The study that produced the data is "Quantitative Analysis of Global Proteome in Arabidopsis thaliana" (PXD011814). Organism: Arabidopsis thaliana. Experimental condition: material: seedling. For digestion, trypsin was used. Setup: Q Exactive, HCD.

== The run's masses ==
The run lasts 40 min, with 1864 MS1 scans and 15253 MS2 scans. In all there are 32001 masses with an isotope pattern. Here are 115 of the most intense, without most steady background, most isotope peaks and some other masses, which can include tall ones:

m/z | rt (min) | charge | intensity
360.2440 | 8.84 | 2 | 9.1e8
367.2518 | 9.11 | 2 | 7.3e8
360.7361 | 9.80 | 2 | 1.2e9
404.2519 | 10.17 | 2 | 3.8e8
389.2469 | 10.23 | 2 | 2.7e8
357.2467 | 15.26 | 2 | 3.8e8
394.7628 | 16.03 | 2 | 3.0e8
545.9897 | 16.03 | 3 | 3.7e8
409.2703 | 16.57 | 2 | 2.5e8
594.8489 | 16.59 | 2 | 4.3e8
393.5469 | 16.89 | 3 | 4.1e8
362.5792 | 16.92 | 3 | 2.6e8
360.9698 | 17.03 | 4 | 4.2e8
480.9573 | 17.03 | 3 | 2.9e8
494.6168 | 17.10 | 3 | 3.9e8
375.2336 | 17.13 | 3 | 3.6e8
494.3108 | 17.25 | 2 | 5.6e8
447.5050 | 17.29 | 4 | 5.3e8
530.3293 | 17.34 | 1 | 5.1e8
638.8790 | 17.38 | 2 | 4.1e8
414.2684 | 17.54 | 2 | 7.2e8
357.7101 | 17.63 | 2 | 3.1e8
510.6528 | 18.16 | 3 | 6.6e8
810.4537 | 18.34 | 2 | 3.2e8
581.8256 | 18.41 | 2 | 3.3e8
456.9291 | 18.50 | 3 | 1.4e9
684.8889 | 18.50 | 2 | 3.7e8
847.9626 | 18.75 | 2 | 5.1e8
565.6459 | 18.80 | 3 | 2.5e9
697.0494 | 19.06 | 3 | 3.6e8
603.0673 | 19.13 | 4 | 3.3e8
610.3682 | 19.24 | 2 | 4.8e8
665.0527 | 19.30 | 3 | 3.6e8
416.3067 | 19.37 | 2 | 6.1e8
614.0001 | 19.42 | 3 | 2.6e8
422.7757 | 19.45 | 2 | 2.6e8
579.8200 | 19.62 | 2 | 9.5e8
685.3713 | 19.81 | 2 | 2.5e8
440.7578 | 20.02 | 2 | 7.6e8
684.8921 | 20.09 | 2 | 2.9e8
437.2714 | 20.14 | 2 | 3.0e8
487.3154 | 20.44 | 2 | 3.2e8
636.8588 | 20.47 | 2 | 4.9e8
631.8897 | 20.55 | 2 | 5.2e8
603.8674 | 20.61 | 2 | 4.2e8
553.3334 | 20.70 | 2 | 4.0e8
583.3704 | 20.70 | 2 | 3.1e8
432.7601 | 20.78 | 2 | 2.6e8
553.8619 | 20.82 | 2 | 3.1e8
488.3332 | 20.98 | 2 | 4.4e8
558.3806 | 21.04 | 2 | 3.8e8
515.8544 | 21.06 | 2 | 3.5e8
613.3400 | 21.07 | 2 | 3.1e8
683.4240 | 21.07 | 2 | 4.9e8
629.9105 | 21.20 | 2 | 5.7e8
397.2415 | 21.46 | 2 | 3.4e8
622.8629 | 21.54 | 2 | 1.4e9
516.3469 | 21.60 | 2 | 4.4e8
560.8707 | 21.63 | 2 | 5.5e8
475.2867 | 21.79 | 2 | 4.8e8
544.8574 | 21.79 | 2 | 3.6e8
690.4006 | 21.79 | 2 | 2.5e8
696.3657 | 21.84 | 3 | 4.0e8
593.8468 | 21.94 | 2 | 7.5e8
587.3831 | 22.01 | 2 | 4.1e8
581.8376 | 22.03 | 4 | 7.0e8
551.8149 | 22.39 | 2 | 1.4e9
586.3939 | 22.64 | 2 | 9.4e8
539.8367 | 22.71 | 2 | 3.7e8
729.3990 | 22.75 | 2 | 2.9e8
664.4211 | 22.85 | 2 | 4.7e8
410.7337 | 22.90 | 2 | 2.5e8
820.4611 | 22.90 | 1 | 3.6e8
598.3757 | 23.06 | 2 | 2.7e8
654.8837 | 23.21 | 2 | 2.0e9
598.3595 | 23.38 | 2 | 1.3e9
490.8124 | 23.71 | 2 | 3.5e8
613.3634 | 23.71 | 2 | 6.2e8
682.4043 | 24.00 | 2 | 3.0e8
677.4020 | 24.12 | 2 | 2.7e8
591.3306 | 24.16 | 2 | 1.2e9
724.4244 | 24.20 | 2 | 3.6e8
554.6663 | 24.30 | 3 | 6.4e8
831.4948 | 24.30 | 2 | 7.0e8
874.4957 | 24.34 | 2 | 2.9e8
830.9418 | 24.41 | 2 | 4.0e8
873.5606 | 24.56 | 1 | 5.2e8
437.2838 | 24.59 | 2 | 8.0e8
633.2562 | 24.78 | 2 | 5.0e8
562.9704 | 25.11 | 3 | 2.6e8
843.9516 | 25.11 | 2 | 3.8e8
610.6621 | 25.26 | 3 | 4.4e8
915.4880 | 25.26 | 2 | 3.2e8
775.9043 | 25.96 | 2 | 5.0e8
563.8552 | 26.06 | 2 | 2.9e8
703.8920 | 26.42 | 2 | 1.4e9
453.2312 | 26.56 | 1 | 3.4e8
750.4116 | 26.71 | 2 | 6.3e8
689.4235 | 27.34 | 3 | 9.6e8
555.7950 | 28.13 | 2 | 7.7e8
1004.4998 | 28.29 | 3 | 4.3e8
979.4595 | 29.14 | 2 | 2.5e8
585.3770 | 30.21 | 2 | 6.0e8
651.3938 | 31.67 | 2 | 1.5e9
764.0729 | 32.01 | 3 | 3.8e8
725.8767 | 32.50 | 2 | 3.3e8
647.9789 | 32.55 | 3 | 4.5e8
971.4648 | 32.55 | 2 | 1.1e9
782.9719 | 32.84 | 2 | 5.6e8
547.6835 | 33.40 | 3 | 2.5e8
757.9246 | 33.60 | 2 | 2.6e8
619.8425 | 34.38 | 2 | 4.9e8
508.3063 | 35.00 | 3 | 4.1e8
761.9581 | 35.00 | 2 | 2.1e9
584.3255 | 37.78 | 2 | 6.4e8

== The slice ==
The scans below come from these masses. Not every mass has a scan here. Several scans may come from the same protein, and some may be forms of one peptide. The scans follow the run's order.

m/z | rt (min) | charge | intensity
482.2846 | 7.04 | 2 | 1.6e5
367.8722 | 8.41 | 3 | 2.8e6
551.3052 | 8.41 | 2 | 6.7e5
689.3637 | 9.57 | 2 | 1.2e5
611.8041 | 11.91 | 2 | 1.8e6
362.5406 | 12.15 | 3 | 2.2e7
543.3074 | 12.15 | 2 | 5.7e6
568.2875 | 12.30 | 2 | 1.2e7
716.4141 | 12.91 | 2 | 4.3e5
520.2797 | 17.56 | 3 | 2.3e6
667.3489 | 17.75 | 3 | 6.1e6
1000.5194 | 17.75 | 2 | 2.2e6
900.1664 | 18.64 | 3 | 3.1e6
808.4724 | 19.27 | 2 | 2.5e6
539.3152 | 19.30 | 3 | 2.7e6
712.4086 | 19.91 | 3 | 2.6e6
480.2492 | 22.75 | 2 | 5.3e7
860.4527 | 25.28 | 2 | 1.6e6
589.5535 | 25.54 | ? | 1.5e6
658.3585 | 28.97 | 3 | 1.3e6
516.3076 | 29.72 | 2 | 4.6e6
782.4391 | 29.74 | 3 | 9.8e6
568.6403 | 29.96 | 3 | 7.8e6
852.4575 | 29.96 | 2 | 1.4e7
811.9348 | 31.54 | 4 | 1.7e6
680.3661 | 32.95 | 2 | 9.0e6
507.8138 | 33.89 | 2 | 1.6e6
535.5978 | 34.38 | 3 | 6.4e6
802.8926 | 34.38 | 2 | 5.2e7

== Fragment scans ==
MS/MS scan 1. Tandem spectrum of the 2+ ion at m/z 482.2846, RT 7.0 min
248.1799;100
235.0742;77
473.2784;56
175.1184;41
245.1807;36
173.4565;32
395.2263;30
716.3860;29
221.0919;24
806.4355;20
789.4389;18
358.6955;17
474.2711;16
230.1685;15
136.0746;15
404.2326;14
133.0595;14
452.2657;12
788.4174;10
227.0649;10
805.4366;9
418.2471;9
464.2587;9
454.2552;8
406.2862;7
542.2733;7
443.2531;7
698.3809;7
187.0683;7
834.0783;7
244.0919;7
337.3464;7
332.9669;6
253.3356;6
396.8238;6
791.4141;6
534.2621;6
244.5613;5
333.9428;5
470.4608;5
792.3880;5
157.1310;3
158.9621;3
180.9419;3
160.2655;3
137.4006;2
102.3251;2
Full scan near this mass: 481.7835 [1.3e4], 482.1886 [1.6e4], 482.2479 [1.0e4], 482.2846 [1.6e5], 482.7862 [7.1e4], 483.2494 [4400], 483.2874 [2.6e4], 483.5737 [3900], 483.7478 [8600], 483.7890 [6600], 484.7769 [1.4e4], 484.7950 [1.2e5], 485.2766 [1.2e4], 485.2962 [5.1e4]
Marked peaks: nothing assigned
Leading candidate: no peptide assigned

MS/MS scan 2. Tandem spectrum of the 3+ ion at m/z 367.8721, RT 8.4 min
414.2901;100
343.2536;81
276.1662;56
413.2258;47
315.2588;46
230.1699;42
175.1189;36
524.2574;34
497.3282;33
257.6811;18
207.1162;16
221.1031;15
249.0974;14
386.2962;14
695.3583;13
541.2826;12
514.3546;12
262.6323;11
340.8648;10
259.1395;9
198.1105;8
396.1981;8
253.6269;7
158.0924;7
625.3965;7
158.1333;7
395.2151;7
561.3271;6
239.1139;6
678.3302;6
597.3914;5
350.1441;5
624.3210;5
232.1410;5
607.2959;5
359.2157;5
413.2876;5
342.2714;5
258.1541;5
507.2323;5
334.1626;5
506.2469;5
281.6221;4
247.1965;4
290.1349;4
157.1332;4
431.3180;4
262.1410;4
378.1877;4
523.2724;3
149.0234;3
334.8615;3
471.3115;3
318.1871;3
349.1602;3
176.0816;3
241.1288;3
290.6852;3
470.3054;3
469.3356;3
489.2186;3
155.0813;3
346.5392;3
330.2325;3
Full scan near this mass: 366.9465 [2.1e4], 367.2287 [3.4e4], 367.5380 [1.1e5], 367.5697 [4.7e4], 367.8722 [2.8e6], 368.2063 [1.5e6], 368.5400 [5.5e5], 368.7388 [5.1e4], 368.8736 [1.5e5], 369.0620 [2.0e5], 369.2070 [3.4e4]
Marked peaks: 175.1189 = y1 +R, 276.1662 = y2 +T, 413.2258 = y3 +H, 207.1162 = y3++, 541.2826 = y4 +Q, 343.2536 = b1 +[+229.1629]-I, 414.2901 = b2 +A, 561.3271 = b3 +M[+15.9949], 158.0924 = y1-NH3, 258.1541 = y2-H2O, 259.1395 = y2-NH3, 395.2151 = y3-H2O, 396.1981 = y3-NH3, 198.1105 = y3-H2O++, 523.2724 = y4-H2O, 524.2574 = y4-NH3, 262.1410 = y4-H2O++, 262.6323 = y4-NH3++, 624.3210 = y5-CH4SO, 695.3583 = y6-CH4SO, 497.3282 = b3-CH4SO, 315.2588 = a1, 386.2962 = a2, 346.5392 = precursor-CH4SO+++, 221.1031 = internal HT-H2O, 239.1139 = internal HT, 230.1699 = whole tag
Leading candidate: [+229.1629]-IAM[+15.9949]QHTR
Certainty: almost certain
Source protein: phosphoglucomutase (alpha-D-glucose-1,6-bisphosphate-dependent) (AT9943_LOCUS5174, A0A7G2E3S3)

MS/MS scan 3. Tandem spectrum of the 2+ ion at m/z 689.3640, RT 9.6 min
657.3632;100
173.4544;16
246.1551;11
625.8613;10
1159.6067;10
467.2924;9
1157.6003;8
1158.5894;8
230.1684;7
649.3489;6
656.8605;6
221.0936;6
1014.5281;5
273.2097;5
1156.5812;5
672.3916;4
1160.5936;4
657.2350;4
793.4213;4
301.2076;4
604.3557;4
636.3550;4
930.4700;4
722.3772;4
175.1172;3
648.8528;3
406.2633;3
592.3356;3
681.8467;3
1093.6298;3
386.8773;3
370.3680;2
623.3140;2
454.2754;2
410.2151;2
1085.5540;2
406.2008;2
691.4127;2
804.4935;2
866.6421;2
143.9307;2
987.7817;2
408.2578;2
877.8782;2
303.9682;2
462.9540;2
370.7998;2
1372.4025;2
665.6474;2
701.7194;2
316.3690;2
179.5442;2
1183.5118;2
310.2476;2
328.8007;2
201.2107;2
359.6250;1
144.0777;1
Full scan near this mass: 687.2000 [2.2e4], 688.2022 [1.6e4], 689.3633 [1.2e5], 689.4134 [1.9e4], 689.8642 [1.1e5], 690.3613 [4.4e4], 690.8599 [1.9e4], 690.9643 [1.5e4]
Marked peaks: nothing assigned
Leading candidate: no confident match

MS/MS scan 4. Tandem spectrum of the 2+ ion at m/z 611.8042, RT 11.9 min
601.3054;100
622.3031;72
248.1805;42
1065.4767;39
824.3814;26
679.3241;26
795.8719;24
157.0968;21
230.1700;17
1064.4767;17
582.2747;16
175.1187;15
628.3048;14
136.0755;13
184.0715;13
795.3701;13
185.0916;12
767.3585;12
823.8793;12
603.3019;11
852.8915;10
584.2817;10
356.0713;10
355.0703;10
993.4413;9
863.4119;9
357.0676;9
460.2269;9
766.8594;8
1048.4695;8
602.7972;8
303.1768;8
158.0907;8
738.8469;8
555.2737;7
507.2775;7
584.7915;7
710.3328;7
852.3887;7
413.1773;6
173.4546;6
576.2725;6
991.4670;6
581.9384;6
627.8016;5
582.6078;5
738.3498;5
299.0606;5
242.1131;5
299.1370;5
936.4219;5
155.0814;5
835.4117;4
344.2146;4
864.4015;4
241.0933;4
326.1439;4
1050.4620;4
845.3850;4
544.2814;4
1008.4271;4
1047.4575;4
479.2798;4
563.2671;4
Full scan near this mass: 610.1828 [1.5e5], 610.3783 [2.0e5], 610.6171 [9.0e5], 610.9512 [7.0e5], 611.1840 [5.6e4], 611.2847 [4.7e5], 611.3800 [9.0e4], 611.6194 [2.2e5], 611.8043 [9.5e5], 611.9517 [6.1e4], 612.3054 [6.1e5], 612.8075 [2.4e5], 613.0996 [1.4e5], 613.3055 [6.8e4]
Marked peaks: 175.1187 = y1 +R, 544.2814 = y5, 601.3054 = y6 +G, 936.4219 = y9 +GYD, 344.2146 = b2 +[+229.1629]-GG, 507.2775 = b3 +Y, 622.3031 = b4 +D, 679.3241 = b5 +G, 863.4119 = b7 +PS, 991.4670 = b8 +Q, 158.0907 = y1-NH3, 584.2817 = y6-NH3, 845.3850 = b7-H2O, 479.2798 = a3, 835.4117 = a7, 602.7972 = precursor-H2O++, 242.1131 = internal GPS, 136.0755 = imm. Y, 230.1700 = whole tag, 603.3019 = precursor-H2O++ M+1
Leading candidate: [+229.1629]-GGYDGPSQGR
Certainty: almost certain
Source protein: T4O12.22 (Q9LQR7)

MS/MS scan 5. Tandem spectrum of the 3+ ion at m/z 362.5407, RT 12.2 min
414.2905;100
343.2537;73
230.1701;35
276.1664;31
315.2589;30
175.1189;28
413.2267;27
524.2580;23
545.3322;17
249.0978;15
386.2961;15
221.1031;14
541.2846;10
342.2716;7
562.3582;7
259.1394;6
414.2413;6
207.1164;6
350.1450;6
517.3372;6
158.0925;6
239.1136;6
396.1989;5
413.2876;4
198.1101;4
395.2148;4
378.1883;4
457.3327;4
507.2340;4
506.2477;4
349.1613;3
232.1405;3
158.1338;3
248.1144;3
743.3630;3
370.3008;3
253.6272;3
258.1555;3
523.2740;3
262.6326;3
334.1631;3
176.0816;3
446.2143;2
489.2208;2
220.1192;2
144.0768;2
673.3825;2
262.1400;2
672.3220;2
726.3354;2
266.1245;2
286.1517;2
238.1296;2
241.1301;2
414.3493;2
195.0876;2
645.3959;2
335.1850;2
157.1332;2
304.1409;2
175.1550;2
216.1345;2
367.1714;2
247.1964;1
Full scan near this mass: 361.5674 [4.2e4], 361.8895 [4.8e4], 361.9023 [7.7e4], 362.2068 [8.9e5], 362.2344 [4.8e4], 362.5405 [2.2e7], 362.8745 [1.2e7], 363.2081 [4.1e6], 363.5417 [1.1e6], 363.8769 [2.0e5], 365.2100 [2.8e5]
Compared with scan 2, this peptide measures about 15.99 Da lighter. Recurring here: that scan's b1, b2, y1, y2, y3, y3++ and y4. Moved by the same mass: scan 2's b3 to 545.3322.
Marked peaks: 175.1189 = y1 +R, 276.1664 = y2 +T, 413.2267 = y3 +H, 207.1164 = y3++, 541.2846 = y4 +Q, 672.3220 = y5 +M, 743.3630 = y6 +A, 343.2537 = b1 +[+229.1629]-I, 414.2905 = b2 +A, 545.3322 = b3 +M, 158.0925 = y1-NH3, 258.1555 = y2-H2O, 259.1394 = y2-NH3, 395.2148 = y3-H2O, 396.1989 = y3-NH3, 198.1101 = y3-H2O++, 523.2740 = y4-H2O, 524.2580 = y4-NH3, 262.1400 = y4-H2O++, 262.6326 = y4-NH3++, 726.3354 = y6-NH3, 315.2589 = a1, 386.2961 = a2, 517.3372 = a3, 221.1031 = internal HT-H2O, 238.1296 = internal QH-CO, 239.1136 = internal HT, 266.1245 = internal QH, 349.1613 = internal QHT-H2O, 367.1714 = internal QHT, 230.1701 = whole tag
Leading candidate: [+229.1629]-IAMQHTR
Certainty: almost certain
Source protein: phosphoglucomutase (alpha-D-glucose-1,6-bisphosphate-dependent) (AT9943_LOCUS5174, A0A7G2E3S3)

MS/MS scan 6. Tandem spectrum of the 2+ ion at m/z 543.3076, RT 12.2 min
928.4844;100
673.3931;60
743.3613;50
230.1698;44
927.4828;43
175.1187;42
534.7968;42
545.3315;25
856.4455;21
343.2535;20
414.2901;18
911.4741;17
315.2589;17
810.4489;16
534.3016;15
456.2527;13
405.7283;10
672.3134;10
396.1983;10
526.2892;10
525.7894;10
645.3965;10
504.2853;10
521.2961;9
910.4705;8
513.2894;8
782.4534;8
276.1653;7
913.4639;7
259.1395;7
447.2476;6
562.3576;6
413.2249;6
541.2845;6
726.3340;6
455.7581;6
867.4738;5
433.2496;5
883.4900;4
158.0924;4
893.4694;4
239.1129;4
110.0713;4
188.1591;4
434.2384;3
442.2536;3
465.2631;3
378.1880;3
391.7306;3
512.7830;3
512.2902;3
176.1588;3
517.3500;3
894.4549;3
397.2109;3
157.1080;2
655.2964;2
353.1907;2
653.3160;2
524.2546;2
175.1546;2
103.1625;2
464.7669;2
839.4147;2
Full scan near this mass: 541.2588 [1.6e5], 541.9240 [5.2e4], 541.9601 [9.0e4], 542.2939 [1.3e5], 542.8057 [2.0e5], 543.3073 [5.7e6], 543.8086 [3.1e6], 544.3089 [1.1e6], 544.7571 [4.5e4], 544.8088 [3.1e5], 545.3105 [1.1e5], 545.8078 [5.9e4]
Same neutral mass as scan 5, at another charge and at about the same time. Shared peaks include scan 5's b1, b2, b3, y1, y2, y3, y4 and y6.
Marked peaks: 175.1187 = y1 +R, 276.1653 = y2 +T, 413.2249 = y3 +H, 541.2845 = y4 +Q, 743.3613 = y6 +AM, 343.2535 = b1 +[+229.1629]-I, 414.2901 = b2 +A, 545.3315 = b3 +M, 673.3931 = b4 +Q, 810.4489 = b5 +H, 405.7283 = b5++, 456.2527 = b6++ +T, 157.1080 = y1-H2O, 158.0924 = y1-NH3, 259.1395 = y2-NH3, 396.1983 = y3-NH3, 524.2546 = y4-NH3, 655.2964 = y5-NH3, 726.3340 = y6-NH3, 397.2109 = b5-NH3++, 447.2476 = b6-H2O++, 315.2589 = a1, 645.3965 = a4, 782.4534 = a5, 534.3016 = precursor-H2O++, 534.7968 = precursor-NH3++, 239.1129 = internal HT, 110.0713 = imm. H, 230.1698 = whole tag
Leading candidate: [+229.1629]-IAMQHTR
Certainty: almost certain
Source protein: phosphoglucomutase (alpha-D-glucose-1,6-bisphosphate-dependent) (AT9943_LOCUS5174, A0A7G2E3S3)

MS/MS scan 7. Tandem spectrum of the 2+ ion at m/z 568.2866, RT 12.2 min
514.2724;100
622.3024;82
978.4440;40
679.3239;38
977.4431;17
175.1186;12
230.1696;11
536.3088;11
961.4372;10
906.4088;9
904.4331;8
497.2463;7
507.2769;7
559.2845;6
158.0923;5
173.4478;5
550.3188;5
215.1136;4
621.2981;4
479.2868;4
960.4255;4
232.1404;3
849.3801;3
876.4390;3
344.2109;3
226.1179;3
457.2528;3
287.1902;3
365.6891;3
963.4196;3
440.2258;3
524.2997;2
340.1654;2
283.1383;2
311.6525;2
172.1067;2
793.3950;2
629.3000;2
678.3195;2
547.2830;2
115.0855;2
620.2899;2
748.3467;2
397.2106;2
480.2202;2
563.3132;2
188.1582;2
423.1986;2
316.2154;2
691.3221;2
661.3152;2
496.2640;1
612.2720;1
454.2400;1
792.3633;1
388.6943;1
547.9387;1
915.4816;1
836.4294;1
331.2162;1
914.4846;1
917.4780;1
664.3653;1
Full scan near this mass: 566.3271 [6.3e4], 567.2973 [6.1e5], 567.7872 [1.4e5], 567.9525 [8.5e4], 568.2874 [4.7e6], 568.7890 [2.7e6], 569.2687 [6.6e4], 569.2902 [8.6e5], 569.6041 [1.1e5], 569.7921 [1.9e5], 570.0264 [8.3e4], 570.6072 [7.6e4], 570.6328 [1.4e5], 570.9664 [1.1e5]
Marked peaks: 175.1186 = y1 +R, 232.1404 = y2 +G, 457.2528 = y4 +PQ, 514.2724 = y5 +G, 629.3000 = y6 +D, 792.3633 = y7 +Y, 849.3801 = y8 +G, 287.1902 = b1 +[+229.1629]-G, 344.2109 = b2 +G, 507.2769 = b3 +Y, 622.3024 = b4 +D, 679.3239 = b5 +G, 904.4331 = b7 +PQ, 158.0923 = y1-NH3, 215.1136 = y2-NH3, 440.2258 = y4-NH3, 497.2463 = y5-NH3, 612.2720 = y6-NH3, 661.3152 = b5-H2O, 316.2154 = a2, 876.4390 = a7, 559.2845 = precursor-H2O++, 226.1179 = internal PQ, 283.1383 = internal GPQ, 230.1696 = whole tag
Leading candidate: [+229.1629]-GGYDGPQGR
Certainty: almost certain
Source protein: T4O12.22 (Q9LQR7)

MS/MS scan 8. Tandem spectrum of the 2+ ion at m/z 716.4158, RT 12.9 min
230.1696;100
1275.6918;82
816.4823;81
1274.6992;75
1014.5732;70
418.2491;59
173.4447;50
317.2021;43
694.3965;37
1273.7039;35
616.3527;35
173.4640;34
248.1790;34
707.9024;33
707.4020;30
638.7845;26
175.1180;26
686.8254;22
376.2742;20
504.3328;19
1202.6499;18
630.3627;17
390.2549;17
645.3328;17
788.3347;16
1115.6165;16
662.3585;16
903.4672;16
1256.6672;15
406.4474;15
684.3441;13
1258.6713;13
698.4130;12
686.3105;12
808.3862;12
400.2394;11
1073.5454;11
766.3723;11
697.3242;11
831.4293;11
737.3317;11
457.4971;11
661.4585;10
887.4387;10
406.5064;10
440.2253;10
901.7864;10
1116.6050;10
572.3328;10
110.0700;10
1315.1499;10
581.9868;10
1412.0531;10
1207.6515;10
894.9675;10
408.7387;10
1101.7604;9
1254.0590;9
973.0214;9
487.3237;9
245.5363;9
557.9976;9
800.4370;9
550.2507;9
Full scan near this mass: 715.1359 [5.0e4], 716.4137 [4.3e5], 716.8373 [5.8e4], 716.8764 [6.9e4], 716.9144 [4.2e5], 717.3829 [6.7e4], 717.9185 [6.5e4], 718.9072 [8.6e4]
Marked peaks: 376.2742 = y1 +K[+229.1629], 504.3328 = y2 +Q, 816.4823 = y5 +PSQ, 408.7387 = y5++, 1014.5732 = y7 +PT, 1115.6165 = y8 +T, 317.2021 = b1 +[+229.1629]-S, 418.2491 = b2 +T, 616.3527 = b4 +PT, 800.4370 = b6 +PS, 400.2394 = b2-H2O, 390.2549 = a2, 707.4020 = precursor-H2O++, 707.9024 = precursor-NH3++, 230.1696 = whole tag
Leading candidate: [+229.1629]-STPTPSQQK[+229.1629]
Certainty: more likely than not
Source protein: Probable inactive heme oxygenase 2, chloroplastic (HO2, O48722), if the peptide is right

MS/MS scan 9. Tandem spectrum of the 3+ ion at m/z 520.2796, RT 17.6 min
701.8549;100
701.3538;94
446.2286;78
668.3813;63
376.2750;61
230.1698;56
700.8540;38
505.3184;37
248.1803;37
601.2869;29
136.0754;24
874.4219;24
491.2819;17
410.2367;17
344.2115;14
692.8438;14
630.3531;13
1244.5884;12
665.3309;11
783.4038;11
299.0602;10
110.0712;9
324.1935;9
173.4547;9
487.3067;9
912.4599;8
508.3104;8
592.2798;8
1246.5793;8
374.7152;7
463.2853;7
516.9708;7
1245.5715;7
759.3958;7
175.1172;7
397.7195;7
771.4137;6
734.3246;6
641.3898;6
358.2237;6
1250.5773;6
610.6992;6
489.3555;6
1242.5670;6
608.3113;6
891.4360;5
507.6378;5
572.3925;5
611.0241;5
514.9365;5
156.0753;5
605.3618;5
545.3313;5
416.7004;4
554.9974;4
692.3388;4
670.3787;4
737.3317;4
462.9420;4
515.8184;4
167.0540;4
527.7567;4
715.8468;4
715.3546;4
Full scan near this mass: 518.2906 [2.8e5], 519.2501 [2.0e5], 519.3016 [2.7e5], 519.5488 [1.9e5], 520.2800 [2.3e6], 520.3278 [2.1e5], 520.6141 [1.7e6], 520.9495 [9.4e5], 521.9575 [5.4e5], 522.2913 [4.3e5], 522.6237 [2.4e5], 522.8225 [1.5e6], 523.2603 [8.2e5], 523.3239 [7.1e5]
Marked peaks: 376.2750 = y1 +K[+229.1629], 505.3184 = y2 +E, 668.3813 = y3 +Y, 783.4038 = y4 +D, 912.4599 = y5 +E, 608.3113 = y7++ +FR, 344.2115 = b1 +[+229.1629]-N, 491.2819 = b2 +F, 324.1935 = b3++ +R, 891.4360 = b5 +ED, 446.2286 = b5++, 527.7567 = b6++ +Y, 592.2798 = b7++ +E, 487.3067 = y2-H2O, 630.3531 = b3-NH3, 759.3958 = b4-NH3, 874.4219 = b5-NH3, 463.2853 = a2, 136.0754 = imm. Y, 230.1698 = whole tag
Leading candidate: [+229.1629]-NFREDYEK[+229.1629]
Certainty: almost certain
Source protein: Proton pump-interactor 1 (PPI1, O23144)

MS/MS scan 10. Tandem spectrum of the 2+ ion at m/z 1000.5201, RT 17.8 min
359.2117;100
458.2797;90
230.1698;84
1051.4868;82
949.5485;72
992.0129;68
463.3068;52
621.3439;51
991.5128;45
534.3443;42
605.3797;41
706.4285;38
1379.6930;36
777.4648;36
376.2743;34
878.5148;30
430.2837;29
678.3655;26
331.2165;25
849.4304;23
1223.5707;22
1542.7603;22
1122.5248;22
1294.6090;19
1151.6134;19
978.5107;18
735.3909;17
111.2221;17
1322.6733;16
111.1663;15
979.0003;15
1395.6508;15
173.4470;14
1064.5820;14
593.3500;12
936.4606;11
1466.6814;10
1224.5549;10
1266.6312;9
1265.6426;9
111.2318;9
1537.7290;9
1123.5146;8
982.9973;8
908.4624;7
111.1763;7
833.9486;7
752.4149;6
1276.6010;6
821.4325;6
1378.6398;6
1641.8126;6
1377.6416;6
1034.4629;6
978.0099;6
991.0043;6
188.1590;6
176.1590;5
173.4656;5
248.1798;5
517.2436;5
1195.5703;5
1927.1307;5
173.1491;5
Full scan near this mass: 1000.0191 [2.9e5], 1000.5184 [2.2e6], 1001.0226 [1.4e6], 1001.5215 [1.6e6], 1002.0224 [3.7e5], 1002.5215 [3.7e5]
Marked peaks: 376.2743 = y1 +K[+229.1629], 463.3068 = y2 +S, 534.3443 = y3 +A, 605.3797 = y4 +A, 706.4285 = y5 +T, 777.4648 = y6 +A, 878.5148 = y7 +T, 949.5485 = y8 +A, 1064.5820 = y9 +D, 1151.6134 = y10 +S, 1265.6426 = y11 +N, 1322.6733 = y12 +G, 1379.6930 = y13 +G, 1542.7603 = y14 +Y, 1641.8126 = y15 +V, 359.2117 = b1 +[+229.1629]-E, 458.2797 = b2 +V, 621.3439 = b3 +Y, 678.3655 = b4 +G, 735.3909 = b5 +G, 849.4304 = b6 +N, 936.4606 = b7 +S, 1051.4868 = b8 +D, 1122.5248 = b9 +A, 1223.5707 = b10 +T, 1294.6090 = b11 +A, 1395.6508 = b12 +T, 1466.6814 = b13 +A, 1537.7290 = b14 +A, 1034.4629 = b8-NH3, 1276.6010 = b11-H2O, 1377.6416 = b12-H2O, 1378.6398 = b12-NH3, 331.2165 = a1, 430.2837 = a2, 593.3500 = a3, 821.4325 = a6, 908.4624 = a7, 1195.5703 = a10, 991.5128 = precursor-H2O++, 992.0129 = precursor-NH3++, 230.1698 = whole tag
Leading candidate: [+229.1629]-EVYGGNSDATATAASK[+229.1629]
Certainty: almost certain
Source protein: Sucrose transport protein SUC2 (SUC2, Q39231)

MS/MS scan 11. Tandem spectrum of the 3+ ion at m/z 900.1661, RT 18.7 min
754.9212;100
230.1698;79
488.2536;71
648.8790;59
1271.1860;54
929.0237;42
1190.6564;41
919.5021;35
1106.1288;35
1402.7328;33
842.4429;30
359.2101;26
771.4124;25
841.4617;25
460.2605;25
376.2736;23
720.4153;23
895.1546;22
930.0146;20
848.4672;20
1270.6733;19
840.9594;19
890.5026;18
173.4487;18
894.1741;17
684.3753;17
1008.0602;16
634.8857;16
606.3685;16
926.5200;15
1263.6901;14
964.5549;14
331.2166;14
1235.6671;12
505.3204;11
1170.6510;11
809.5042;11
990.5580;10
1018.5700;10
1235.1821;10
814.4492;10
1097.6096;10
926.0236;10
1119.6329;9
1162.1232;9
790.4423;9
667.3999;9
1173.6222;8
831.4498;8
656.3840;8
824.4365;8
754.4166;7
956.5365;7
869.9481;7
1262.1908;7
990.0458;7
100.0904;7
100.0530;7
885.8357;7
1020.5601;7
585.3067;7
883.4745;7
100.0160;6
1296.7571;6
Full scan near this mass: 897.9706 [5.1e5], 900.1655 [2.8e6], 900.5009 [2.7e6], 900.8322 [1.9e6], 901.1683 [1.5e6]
Marked peaks: 376.2736 = y1 +K[+229.1629], 505.3204 = y2 +E, 606.3685 = y3 +T, 720.4153 = y4 +N, 848.4672 = y5 +Q, 919.5021 = y6 +A, 460.2605 = y6++, 1018.5700 = y7 +V, 1119.6329 = y8 +T, 1190.6564 = y9 +A, 1402.7328 = y11 +PD, 929.0237 = y13++ +PK[+229.1629], 964.5549 = y14++ +A, 1008.0602 = y15++ +S, 1106.1288 = y17++ +PV, 1170.6510 = y18++ +E, 359.2101 = b1 +[+229.1629]-E, 488.2536 = b2 +E, 585.3067 = b3 +P, 684.3753 = b4 +V, 771.4124 = b5 +S, 842.4429 = b6 +A, 1296.7571 = b8 +PK[+229.1629], 648.8790 = b8++, 754.9212 = b10++ +PD, 790.4423 = b11++ +A, 840.9594 = b12++ +T, 890.5026 = b13++ +V, 926.0236 = b14++ +A, 990.0458 = b15++ +Q, 1097.6096 = b17++ +NT, 1162.1232 = b18++ +E, 831.4498 = y5-NH3, 1173.6222 = y9-NH3, 824.4365 = b6-H2O, 331.2166 = a1, 656.3840 = a4, 814.4492 = a6, 894.1741 = precursor-H2O+++, 667.3999 = internal PK[+229.1629]PD, 809.5042 = internal PVSAPK[+229.1629], 230.1698 = whole tag, 841.4617 = b12++ M+1, 926.5200 = b14++ M+1
Leading candidate: [+229.1629]-EEPVSAPK[+229.1629]PDATVAQNTEK[+229.1629]
Certainty: almost certain
Source protein: Proton pump-interactor 1 (PPI1, O23144)

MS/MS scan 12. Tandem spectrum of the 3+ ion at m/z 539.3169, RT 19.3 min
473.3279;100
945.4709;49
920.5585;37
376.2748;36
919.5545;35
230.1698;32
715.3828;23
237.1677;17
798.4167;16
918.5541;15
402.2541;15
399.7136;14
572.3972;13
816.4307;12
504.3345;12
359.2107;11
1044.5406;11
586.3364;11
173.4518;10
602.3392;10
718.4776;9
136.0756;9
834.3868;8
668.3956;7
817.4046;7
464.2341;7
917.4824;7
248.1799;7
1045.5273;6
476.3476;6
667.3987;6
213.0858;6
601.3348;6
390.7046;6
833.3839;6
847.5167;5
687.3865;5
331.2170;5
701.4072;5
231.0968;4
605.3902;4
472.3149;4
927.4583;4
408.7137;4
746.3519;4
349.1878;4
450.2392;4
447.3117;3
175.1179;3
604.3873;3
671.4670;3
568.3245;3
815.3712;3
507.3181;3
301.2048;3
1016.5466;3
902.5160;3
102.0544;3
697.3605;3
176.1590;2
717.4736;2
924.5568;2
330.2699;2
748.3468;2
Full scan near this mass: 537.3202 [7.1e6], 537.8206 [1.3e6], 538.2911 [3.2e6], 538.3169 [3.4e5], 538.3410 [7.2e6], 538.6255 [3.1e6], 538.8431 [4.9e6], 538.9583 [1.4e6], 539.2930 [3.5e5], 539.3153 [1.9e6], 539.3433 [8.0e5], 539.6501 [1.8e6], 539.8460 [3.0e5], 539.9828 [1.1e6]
Marked peaks: 376.2748 = y1 +K[+229.1629], 473.3279 = y2 +P, 237.1677 = y2++, 572.3972 = y3 +V, 671.4670 = y4 +V, 301.2048 = b1 +[+229.1629]-A, 402.2541 = b2 +T, 586.3364 = b4 +PS, 715.3828 = b5 +E, 816.4307 = b6 +T, 945.4709 = b7 +E, 1044.5406 = b8 +V, 568.3245 = b4-H2O, 798.4167 = b6-H2O, 927.4583 = b7-H2O, 687.3865 = a5, 917.4824 = a7, 1016.5466 = a8, 213.0858 = internal ET-H2O, 231.0968 = internal ET, 102.0544 = imm. E, 230.1698 = whole tag
Leading candidate: [+229.1629]-ATPSETEVVPK[+229.1629]
Certainty: almost certain
Source protein: Proton pump-interactor 1 (PPI1, O23144)

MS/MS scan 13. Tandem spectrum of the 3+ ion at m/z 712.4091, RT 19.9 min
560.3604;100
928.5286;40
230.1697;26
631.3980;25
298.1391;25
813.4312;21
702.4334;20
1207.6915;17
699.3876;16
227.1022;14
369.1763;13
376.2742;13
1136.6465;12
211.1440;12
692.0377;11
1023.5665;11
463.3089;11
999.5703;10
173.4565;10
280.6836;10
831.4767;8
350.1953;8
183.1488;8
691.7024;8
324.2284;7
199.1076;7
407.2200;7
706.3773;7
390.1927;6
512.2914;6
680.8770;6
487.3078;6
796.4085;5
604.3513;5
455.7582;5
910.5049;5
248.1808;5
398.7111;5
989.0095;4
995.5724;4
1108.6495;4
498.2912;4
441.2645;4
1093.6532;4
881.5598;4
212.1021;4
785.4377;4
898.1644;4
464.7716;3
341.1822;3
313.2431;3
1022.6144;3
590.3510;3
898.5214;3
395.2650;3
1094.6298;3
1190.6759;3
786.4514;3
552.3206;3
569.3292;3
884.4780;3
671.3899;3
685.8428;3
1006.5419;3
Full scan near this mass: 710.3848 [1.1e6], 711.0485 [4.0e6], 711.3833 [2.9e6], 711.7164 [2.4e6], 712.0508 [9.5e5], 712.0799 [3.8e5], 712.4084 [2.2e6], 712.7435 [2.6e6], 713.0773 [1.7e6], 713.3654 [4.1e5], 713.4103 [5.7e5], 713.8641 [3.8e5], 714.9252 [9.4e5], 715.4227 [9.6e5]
Marked peaks: 376.2742 = y1 +K[+229.1629], 463.3089 = y2 +S, 560.3604 = y3 +P, 280.6836 = y3++, 631.3980 = y4 +A, 702.4334 = y5 +A, 831.4767 = y6 +E, 928.5286 = y7 +P, 464.7716 = y7++, 999.5703 = y8 +A, 212.1021 = b2 +NP, 813.4312 = b5 +DEK[+229.1629], 407.2200 = b5++, 1023.5665 = b7 +PL, 512.2914 = b7++, 1136.6465 = b8 +I, 1207.6915 = b9 +A, 604.3513 = b9++, 455.7582 = y7-H2O++, 1094.6298 = y9-H2O, 796.4085 = b5-NH3, 398.7111 = b5-NH3++, 1006.5419 = b7-NH3, 1190.6759 = b9-NH3, 785.4377 = a5, 995.5724 = a7, 1108.6495 = a8, 183.1488 = internal PL-CO, 199.1076 = internal PE-CO, 211.1440 = internal PL, 227.1022 = internal PE, 298.1391 = internal APE, 324.2284 = internal PLI, 369.1763 = internal APEA, 395.2650 = internal PLIA, 487.3078 = internal EK[+229.1629], 699.3876 = internal PDEK[+229.1629], 230.1697 = whole tag
Leading candidate: NPDEK[+229.1629]PLIAPEAAPSK[+229.1629]
Certainty: almost certain
Source protein: Proton pump-interactor 1 (PPI1, O23144)

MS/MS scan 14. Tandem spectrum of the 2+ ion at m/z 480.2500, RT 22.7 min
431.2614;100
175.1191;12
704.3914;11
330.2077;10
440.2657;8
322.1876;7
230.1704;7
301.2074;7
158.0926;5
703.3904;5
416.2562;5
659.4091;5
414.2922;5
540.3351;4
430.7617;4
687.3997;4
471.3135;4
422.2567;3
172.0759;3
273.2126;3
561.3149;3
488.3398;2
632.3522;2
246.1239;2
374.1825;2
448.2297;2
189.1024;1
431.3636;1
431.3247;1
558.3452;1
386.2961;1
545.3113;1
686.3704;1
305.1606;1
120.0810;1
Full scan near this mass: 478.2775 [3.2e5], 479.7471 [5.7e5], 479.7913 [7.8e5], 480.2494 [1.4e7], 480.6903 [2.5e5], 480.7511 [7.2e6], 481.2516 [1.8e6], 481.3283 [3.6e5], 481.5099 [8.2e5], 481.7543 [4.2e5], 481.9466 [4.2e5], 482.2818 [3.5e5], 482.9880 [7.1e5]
Marked peaks: nothing assigned
Leading candidate: no peptide assigned

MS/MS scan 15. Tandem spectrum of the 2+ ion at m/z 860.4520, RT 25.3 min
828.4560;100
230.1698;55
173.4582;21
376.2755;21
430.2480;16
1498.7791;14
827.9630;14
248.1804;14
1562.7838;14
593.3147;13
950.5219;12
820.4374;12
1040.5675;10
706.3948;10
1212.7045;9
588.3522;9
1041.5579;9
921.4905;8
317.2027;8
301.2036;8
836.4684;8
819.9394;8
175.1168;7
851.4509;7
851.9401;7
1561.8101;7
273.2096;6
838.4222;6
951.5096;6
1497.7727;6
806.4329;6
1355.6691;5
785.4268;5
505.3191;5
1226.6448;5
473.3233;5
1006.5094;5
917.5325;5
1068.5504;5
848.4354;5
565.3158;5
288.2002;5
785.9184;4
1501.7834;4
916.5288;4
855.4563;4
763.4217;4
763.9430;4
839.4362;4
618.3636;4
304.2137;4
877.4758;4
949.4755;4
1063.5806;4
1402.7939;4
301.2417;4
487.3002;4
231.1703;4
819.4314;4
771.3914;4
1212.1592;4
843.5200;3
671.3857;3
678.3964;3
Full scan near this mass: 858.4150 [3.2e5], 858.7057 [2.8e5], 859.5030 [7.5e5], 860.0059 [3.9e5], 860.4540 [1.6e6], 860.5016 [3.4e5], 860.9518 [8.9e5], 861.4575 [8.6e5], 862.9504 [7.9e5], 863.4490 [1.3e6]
Marked peaks: 376.2755 = y1 +K[+229.1629], 505.3191 = y2 +E, 301.2036 = b1 +[+229.1629]-A, 430.2480 = b2 +E, 593.3147 = b3 +Y, 706.3948 = b4 +I, 820.4374 = b5 +N, 921.4905 = b6 +T, 1068.5504 = b7 +F, 487.3002 = y2-H2O, 588.3522 = y3-CH4SO, 836.4684 = y5-CH4SO, 273.2096 = a1, 565.3158 = a3, 678.3964 = a4, 828.4560 = precursor-CH4SO++, 851.4509 = precursor-H2O++, 851.9401 = precursor-NH3++, 230.1698 = whole tag
Leading candidate: [+229.1629]-AEYINTFM[+15.9949]EK[+229.1629]
Certainty: almost certain
Source protein: Superoxide dismutase [Fe] 2, chloroplastic (FSD2, Q9LU64)

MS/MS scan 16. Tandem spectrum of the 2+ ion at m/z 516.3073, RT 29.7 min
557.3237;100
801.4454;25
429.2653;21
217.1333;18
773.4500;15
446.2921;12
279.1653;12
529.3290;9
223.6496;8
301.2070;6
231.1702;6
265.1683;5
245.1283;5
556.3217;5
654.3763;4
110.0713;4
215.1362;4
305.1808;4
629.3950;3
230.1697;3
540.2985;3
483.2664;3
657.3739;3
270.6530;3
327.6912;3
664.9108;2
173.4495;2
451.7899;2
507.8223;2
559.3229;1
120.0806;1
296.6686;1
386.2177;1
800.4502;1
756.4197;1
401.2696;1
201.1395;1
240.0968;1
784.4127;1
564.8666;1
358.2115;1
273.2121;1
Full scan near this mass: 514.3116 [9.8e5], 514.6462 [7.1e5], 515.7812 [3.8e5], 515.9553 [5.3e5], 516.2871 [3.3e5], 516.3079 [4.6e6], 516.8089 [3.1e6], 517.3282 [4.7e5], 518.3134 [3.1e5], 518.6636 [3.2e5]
Marked peaks: 231.1702 = y2 +IV, 301.2070 = b1 +[+229.1629]-A, 429.2653 = b2 +Q, 557.3237 = b3 +Q, 654.3763 = b4 +P, 801.4454 = b5 +F, 540.2985 = b3-NH3, 784.4127 = b5-NH3, 273.2121 = a1, 401.2696 = a2, 529.3290 = a3, 773.4500 = a5, 217.1333 = internal PF-CO, 245.1283 = internal PF, 358.2115 = internal PFI, 120.0806 = imm. F, 230.1697 = whole tag
Leading candidate: [+229.1629]-AQQPFIV
Certainty: almost certain
Source protein: Alkaline/neutral invertase E, chloroplastic (INVE, Q9FK88)

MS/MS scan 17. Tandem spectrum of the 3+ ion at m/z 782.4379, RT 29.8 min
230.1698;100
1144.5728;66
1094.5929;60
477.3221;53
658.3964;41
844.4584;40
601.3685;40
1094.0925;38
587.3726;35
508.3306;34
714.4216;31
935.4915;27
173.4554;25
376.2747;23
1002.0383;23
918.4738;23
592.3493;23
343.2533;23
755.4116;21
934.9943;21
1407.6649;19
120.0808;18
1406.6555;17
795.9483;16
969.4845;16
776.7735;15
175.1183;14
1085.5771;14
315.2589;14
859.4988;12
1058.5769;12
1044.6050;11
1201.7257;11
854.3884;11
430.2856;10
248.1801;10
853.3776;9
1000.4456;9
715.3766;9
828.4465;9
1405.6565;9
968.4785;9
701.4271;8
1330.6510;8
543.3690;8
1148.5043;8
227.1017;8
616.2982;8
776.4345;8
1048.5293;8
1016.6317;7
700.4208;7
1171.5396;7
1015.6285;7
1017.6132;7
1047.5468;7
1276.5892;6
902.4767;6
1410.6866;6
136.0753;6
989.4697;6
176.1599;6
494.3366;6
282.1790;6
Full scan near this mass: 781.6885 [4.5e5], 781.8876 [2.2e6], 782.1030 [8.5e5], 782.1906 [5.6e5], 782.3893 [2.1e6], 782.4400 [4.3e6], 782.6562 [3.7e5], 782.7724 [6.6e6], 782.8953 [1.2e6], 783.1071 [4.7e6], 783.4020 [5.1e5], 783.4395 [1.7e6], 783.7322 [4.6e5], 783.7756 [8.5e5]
Marked peaks: 376.2747 = y1 +K[+229.1629], 477.3221 = y2 +T, 592.3493 = y3 +D, 755.4116 = y4 +Y, 918.4738 = y5 +Y, 1144.5728 = y7 +PE, 1330.6510 = y8 +W, 844.4584 = y9++ +K[+229.1629], 343.2533 = b1 +[+229.1629]-I, 430.2856 = b2 +S, 543.3690 = b3 +L, 658.3964 = b4 +D, 508.3306 = b5++ +K[+229.1629], 1201.7257 = b6 +W, 601.3685 = b6++, 714.4216 = b8++ +PE, 795.9483 = b9++ +Y, 934.9943 = b11++ +YD, 315.2589 = a1, 776.4345 = precursor-H2O+++, 227.1017 = internal PE, 136.0753 = imm. Y, 230.1698 = whole tag, 776.7735 = precursor-H2O+++ M+1, 935.4915 = b11++ M+1
Leading candidate: [+229.1629]-ISLDK[+229.1629]WPEYYDTK[+229.1629]
Certainty: almost certain
Source protein: Alkaline/neutral invertase E, chloroplastic (INVE, Q9FK88)

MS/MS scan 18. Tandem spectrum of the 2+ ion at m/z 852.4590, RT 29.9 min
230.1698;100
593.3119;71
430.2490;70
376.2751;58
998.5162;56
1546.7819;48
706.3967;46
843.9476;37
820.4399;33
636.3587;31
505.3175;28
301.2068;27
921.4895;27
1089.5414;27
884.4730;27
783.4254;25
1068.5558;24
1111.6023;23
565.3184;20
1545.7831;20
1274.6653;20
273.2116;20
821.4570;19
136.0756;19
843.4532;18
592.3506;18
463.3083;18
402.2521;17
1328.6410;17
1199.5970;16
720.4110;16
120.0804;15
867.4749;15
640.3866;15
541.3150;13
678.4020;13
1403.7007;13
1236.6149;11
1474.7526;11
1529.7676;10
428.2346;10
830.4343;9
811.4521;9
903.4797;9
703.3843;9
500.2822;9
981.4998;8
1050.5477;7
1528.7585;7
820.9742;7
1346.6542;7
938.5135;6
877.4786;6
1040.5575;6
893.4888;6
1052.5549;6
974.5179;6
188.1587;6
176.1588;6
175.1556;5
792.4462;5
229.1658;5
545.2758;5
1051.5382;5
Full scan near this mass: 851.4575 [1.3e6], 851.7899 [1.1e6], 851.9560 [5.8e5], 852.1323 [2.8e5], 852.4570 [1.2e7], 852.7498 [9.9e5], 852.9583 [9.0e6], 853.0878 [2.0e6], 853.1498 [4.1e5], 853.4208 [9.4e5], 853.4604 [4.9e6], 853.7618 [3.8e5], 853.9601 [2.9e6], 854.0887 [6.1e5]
Against scan 15, the neutral mass is about 15.99 Da lighter. Shared peaks include scan 15's b2, b3, b4, b5, b6, b7, y1 and y2.
Marked peaks: 376.2751 = y1 +K[+229.1629], 505.3175 = y2 +E, 636.3587 = y3 +M, 783.4254 = y4 +F, 884.4730 = y5 +T, 998.5162 = y6 +N, 1111.6023 = y7 +I, 1274.6653 = y8 +Y, 1403.7007 = y9 +E, 301.2068 = b1 +[+229.1629]-A, 430.2490 = b2 +E, 593.3119 = b3 +Y, 706.3967 = b4 +I, 820.4399 = b5 +N, 921.4895 = b6 +T, 1068.5558 = b7 +F, 1199.5970 = b8 +M, 1328.6410 = b9 +E, 903.4797 = b6-H2O, 1050.5477 = b7-H2O, 1051.5382 = b7-NH3, 273.2116 = a1, 402.2521 = a2, 565.3184 = a3, 678.4020 = a4, 792.4462 = a5, 893.4888 = a6, 1040.5575 = a7, 843.4532 = precursor-H2O++, 843.9476 = precursor-NH3++, 120.0804 = imm. F, 136.0756 = imm. Y, 230.1698 = whole tag
Leading candidate: [+229.1629]-AEYINTFMEK[+229.1629]
Certainty: almost certain
Source protein: Superoxide dismutase [Fe] 2, chloroplastic (FSD2, Q9LU64)

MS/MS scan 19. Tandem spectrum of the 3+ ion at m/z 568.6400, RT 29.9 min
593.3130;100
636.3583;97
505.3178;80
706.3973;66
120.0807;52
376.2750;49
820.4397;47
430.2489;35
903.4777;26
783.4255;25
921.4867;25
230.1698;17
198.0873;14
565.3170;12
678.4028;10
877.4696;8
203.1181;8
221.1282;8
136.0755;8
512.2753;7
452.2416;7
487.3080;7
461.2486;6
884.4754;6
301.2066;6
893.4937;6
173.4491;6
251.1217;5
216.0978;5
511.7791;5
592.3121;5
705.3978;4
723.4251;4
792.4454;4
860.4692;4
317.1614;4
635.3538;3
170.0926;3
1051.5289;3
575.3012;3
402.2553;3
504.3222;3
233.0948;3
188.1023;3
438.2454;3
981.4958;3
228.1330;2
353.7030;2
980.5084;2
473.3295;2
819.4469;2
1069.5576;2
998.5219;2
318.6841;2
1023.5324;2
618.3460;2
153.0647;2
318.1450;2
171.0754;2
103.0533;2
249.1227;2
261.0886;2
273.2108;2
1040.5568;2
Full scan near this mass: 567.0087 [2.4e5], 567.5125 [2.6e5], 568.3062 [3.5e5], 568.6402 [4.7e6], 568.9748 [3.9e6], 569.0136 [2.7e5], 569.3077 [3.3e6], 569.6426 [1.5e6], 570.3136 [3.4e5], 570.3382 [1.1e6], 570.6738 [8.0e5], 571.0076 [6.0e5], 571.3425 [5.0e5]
The same neutral mass as scan 18, at another charge and at about the same time. Recurring here: scan 18's b5, b6, y1, y2, y3, y4, y5 and y6.
Marked peaks: 376.2750 = y1 +K[+229.1629], 505.3178 = y2 +E, 636.3583 = y3 +M, 318.6841 = y3++, 783.4255 = y4 +F, 884.4754 = y5 +T, 998.5219 = y6 +N, 301.2066 = b1 +[+229.1629]-A, 430.2489 = b2 +E, 593.3130 = b3 +Y, 706.3973 = b4 +I, 820.4397 = b5 +N, 921.4867 = b6 +T, 487.3080 = y2-H2O, 618.3460 = y3-H2O, 980.5084 = y6-H2O, 981.4958 = y6-NH3, 575.3012 = b3-H2O, 903.4777 = b6-H2O, 1051.5289 = b7-NH3, 273.2108 = a1, 402.2553 = a2, 565.3170 = a3, 678.4028 = a4, 792.4454 = a5, 893.4937 = a6, 188.1023 = internal NT-CO, 198.0873 = internal NT-H2O, 216.0978 = internal NT, 221.1282 = internal TF-CO, 228.1330 = internal IN, 233.0948 = internal ME-CO, 249.1227 = internal TF, 261.0886 = internal ME, 120.0807 = imm. F, 136.0755 = imm. Y, 230.1698 = whole tag
Leading candidate: [+229.1629]-AEYINTFMEK[+229.1629]
Certainty: almost certain
Source protein: Superoxide dismutase [Fe] 2, chloroplastic (FSD2, Q9LU64)

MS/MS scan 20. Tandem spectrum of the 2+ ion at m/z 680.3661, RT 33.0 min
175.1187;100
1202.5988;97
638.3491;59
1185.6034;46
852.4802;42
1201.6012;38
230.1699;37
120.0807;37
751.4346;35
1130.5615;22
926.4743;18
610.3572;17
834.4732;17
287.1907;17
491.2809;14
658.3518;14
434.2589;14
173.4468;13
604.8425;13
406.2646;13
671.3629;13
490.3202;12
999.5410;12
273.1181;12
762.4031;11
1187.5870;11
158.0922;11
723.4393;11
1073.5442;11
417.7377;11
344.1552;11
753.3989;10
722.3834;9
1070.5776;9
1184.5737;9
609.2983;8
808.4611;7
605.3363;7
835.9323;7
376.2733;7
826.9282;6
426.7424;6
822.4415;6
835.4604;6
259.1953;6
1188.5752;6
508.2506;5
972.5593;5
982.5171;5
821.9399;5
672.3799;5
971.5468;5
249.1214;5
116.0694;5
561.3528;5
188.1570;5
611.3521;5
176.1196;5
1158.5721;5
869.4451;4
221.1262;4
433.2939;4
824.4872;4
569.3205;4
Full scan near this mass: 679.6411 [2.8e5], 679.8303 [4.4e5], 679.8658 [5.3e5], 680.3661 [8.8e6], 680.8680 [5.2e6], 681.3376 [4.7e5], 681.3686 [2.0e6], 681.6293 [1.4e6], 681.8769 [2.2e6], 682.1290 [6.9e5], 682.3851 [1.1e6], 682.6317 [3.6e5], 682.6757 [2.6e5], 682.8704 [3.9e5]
Marked peaks: 175.1187 = y1 +R, 508.2506 = y4 +FAD, 609.2983 = y5 +T, 722.3834 = y6 +I, 869.4451 = y7 +F, 926.4743 = y8 +G, 1073.5442 = y9 +F, 287.1907 = b1 +[+229.1629]-G, 434.2589 = b2 +F, 491.2809 = b3 +G, 638.3491 = b4 +F, 751.4346 = b5 +I, 852.4802 = b6 +T, 999.5410 = b7 +F, 1070.5776 = b8 +A, 1185.6034 = b9 +D, 158.0922 = y1-NH3, 273.1181 = y2-NH3, 344.1552 = y3-NH3, 834.4732 = b6-H2O, 259.1953 = a1, 406.2646 = a2, 610.3572 = a4, 723.4393 = a5, 824.4872 = a6, 671.3629 = precursor-H2O++, 221.1262 = internal TF-CO, 249.1214 = internal TF, 120.0807 = imm. F, 230.1699 = whole tag
Leading candidate: [+229.1629]-GFGFITFADR
Certainty: almost certain
Source protein: Glycine-rich RNA-binding protein RZ1C (RZ1C, Q8RWN5)

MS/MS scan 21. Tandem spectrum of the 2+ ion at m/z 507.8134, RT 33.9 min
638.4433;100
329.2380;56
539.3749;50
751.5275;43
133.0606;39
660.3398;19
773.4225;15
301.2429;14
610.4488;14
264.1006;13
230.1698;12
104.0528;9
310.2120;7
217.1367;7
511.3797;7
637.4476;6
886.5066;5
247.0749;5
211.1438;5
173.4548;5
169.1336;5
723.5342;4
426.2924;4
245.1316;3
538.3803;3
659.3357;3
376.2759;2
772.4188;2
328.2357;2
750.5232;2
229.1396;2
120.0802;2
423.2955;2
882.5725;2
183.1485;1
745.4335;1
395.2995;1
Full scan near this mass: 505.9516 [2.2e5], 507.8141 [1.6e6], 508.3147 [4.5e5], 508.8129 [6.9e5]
Marked peaks: nothing assigned
Leading candidate: no reliable match

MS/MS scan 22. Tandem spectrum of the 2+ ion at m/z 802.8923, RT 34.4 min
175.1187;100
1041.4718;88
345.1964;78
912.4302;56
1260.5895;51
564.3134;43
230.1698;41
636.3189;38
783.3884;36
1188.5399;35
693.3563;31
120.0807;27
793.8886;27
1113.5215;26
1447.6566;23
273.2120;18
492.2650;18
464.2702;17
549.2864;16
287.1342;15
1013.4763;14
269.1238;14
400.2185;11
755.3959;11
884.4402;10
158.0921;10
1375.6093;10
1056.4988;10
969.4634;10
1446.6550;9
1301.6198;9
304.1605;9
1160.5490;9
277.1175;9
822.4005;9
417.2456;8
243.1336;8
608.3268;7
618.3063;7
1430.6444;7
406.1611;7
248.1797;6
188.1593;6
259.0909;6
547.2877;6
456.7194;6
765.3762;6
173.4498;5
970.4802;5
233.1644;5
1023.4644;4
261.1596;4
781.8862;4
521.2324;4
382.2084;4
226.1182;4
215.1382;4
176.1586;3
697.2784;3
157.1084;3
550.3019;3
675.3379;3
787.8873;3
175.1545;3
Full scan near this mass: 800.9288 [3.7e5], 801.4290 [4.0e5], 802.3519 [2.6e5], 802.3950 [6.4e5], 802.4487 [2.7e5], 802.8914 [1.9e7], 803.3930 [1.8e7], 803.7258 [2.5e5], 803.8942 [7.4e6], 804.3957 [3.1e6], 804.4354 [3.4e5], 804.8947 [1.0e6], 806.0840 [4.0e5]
Marked peaks: 175.1187 = y1 +R, 304.1605 = y2 +E, 417.2456 = y3 +L, 564.3134 = y4 +F, 693.3563 = y5 +E, 822.4005 = y6 +E, 969.4634 = y7 +F, 1056.4988 = y8 +S, 1113.5215 = y9 +G, 1260.5895 = y10 +F, 345.1964 = b1 +[+229.1629]-D, 492.2650 = b2 +F, 549.2864 = b3 +G, 636.3189 = b4 +S, 783.3884 = b5 +F, 912.4302 = b6 +E, 1041.4718 = b7 +E, 1188.5399 = b8 +F, 1301.6198 = b9 +L, 157.1084 = y1-H2O, 158.0921 = y1-NH3, 287.1342 = y2-NH3, 400.2185 = y3-NH3, 547.2877 = y4-NH3, 618.3063 = b4-H2O, 765.3762 = b5-H2O, 1023.4644 = b7-H2O, 464.2702 = a2, 608.3268 = a4, 755.3959 = a5, 884.4402 = a6, 1013.4763 = a7, 1160.5490 = a8, 793.8886 = precursor-H2O++, 215.1382 = internal LE-CO, 233.1644 = internal FL-CO, 243.1336 = internal LE, 259.0909 = internal EE, 261.1596 = internal FL, 277.1175 = internal FE, 406.1611 = internal FEE, 120.0807 = imm. F, 230.1698 = whole tag
Leading candidate: [+229.1629]-DFGSFEEFLER
Certainty: almost certain
Source protein: Superoxide dismutase [Fe] 2, chloroplastic (FSD2, Q9LU64)

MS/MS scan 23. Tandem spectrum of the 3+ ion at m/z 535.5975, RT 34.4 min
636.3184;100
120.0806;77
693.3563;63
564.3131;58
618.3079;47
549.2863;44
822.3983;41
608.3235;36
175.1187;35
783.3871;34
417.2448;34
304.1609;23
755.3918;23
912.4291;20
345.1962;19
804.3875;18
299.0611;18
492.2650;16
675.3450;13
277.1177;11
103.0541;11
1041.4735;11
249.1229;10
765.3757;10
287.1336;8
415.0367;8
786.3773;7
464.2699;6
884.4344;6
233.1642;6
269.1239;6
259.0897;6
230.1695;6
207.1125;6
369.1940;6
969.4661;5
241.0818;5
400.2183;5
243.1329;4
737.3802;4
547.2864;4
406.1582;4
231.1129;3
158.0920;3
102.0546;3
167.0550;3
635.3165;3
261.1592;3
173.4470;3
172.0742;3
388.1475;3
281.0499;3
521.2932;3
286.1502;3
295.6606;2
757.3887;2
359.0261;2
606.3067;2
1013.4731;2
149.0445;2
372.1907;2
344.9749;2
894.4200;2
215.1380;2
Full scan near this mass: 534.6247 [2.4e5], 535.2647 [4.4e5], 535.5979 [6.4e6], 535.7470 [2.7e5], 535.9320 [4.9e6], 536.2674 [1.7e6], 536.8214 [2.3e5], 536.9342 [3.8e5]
The same neutral mass as scan 22, at another charge and at about the same time. Shared peaks include that scan's b7, y1, y2, y3, y4, y5, y6 and y7.
Marked peaks: 175.1187 = y1 +R, 304.1609 = y2 +E, 417.2448 = y3 +L, 564.3131 = y4 +F, 693.3563 = y5 +E, 822.3983 = y6 +E, 969.4661 = y7 +F, 345.1962 = b1 +[+229.1629]-D, 492.2650 = b2 +F, 549.2863 = b3 +G, 636.3184 = b4 +S, 783.3871 = b5 +F, 912.4291 = b6 +E, 1041.4735 = b7 +E, 158.0920 = y1-NH3, 286.1502 = y2-H2O, 287.1336 = y2-NH3, 400.2183 = y3-NH3, 547.2864 = y4-NH3, 675.3450 = y5-H2O, 804.3875 = y6-H2O, 618.3079 = b4-H2O, 765.3757 = b5-H2O, 894.4200 = b6-H2O, 464.2699 = a2, 521.2932 = a3, 608.3235 = a4, 755.3918 = a5, 884.4344 = a6, 1013.4731 = a7, 215.1380 = internal LE-CO, 233.1642 = internal FL-CO, 241.0818 = internal EE-H2O, 243.1329 = internal LE, 249.1229 = internal FE-CO, 259.0897 = internal EE, 261.1592 = internal FL, 277.1177 = internal FE, 388.1475 = internal FEE-H2O, 406.1582 = internal FEE, 102.0546 = imm. E, 120.0806 = imm. F, 230.1695 = whole tag
Leading candidate: [+229.1629]-DFGSFEEFLER
Certainty: almost certain
Source protein: Superoxide dismutase [Fe] 2, chloroplastic (FSD2, Q9LU64)

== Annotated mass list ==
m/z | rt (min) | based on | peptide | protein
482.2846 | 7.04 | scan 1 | not assigned | -
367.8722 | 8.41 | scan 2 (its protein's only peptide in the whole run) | [+229.1629]-IAM[+15.9949]QHTR | phosphoglucomutase (alpha-D-glucose-1,6-bisphosphate-dependent) (A0A7G2E3S3) (rests on one peptide)
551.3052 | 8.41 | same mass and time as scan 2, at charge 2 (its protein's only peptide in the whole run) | [+229.1629]-IAM[+15.9949]QHTR | phosphoglucomutase (alpha-D-glucose-1,6-bisphosphate-dependent) (A0A7G2E3S3) (rests on one peptide)
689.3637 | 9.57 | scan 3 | not assigned | -
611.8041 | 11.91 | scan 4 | [+229.1629]-GGYDGPSQGR | T4O12.22 (Q9LQR7)
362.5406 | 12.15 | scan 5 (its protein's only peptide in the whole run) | [+229.1629]-IAMQHTR | phosphoglucomutase (alpha-D-glucose-1,6-bisphosphate-dependent) (A0A7G2E3S3) (rests on one peptide)
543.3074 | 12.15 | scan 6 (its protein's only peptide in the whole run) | [+229.1629]-IAMQHTR | phosphoglucomutase (alpha-D-glucose-1,6-bisphosphate-dependent) (A0A7G2E3S3) (rests on one peptide)
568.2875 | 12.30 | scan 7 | [+229.1629]-GGYDGPQGR | T4O12.22 (Q9LQR7)
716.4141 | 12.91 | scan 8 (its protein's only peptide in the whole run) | [+229.1629]-STPTPSQQK[+229.1629] (uncertain) | HO2, if the peptide is right (rests on one peptide)
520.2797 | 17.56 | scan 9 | [+229.1629]-NFREDYEK[+229.1629] | PPI1
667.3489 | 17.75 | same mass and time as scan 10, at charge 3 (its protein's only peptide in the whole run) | [+229.1629]-EVYGGNSDATATAASK[+229.1629] | SUC2 (rests on one peptide)
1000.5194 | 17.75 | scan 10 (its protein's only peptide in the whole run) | [+229.1629]-EVYGGNSDATATAASK[+229.1629] | SUC2 (rests on one peptide)
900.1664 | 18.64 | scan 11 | [+229.1629]-EEPVSAPK[+229.1629]PDATVAQNTEK[+229.1629] | PPI1
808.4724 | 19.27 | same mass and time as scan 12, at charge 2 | [+229.1629]-ATPSETEVVPK[+229.1629] | PPI1
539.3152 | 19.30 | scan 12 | [+229.1629]-ATPSETEVVPK[+229.1629] | PPI1
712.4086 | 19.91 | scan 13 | NPDEK[+229.1629]PLIAPEAAPSK[+229.1629] | PPI1
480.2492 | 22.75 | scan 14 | not assigned | -
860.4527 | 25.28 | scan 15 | [+229.1629]-AEYINTFM[+15.9949]EK[+229.1629] | FSD2
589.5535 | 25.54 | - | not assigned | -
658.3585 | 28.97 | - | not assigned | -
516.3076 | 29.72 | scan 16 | [+229.1629]-AQQPFIV | INVE
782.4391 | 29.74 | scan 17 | [+229.1629]-ISLDK[+229.1629]WPEYYDTK[+229.1629] | INVE
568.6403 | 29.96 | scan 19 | [+229.1629]-AEYINTFMEK[+229.1629] | FSD2
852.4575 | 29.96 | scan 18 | [+229.1629]-AEYINTFMEK[+229.1629] | FSD2
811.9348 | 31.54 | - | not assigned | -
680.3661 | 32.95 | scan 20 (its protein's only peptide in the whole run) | [+229.1629]-GFGFITFADR | RZ1C (rests on one peptide)
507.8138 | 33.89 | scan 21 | not assigned | -
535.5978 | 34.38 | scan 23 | [+229.1629]-DFGSFEEFLER | FSD2
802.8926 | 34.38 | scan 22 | [+229.1629]-DFGSFEEFLER | FSD2

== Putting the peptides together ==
- Scans 4 and 7: 2 peptides of T4O12.22 (Q9LQR7). These scans cover residues 267-275 and 295-304 of its 369 residues.
- Scans 9, 11, 12 and 13: 4 peptides of Proton pump-interactor 1 (PPI1, O23144). These scans cover residues 356-363, 382-408 and 417-435 of its 612 residues.
- Scans 15, 18, 19, 22 and 23: 2 peptides of Superoxide dismutase [Fe] 2, chloroplastic (FSD2, Q9LU64). These scans cover residues 155-165 and 243-252 of its 305 residues.
- Scans 16 and 17: 2 peptides of Alkaline/neutral invertase E, chloroplastic (INVE, Q9FK88). These scans cover residues 534-546 and 611-617 of its 617 residues.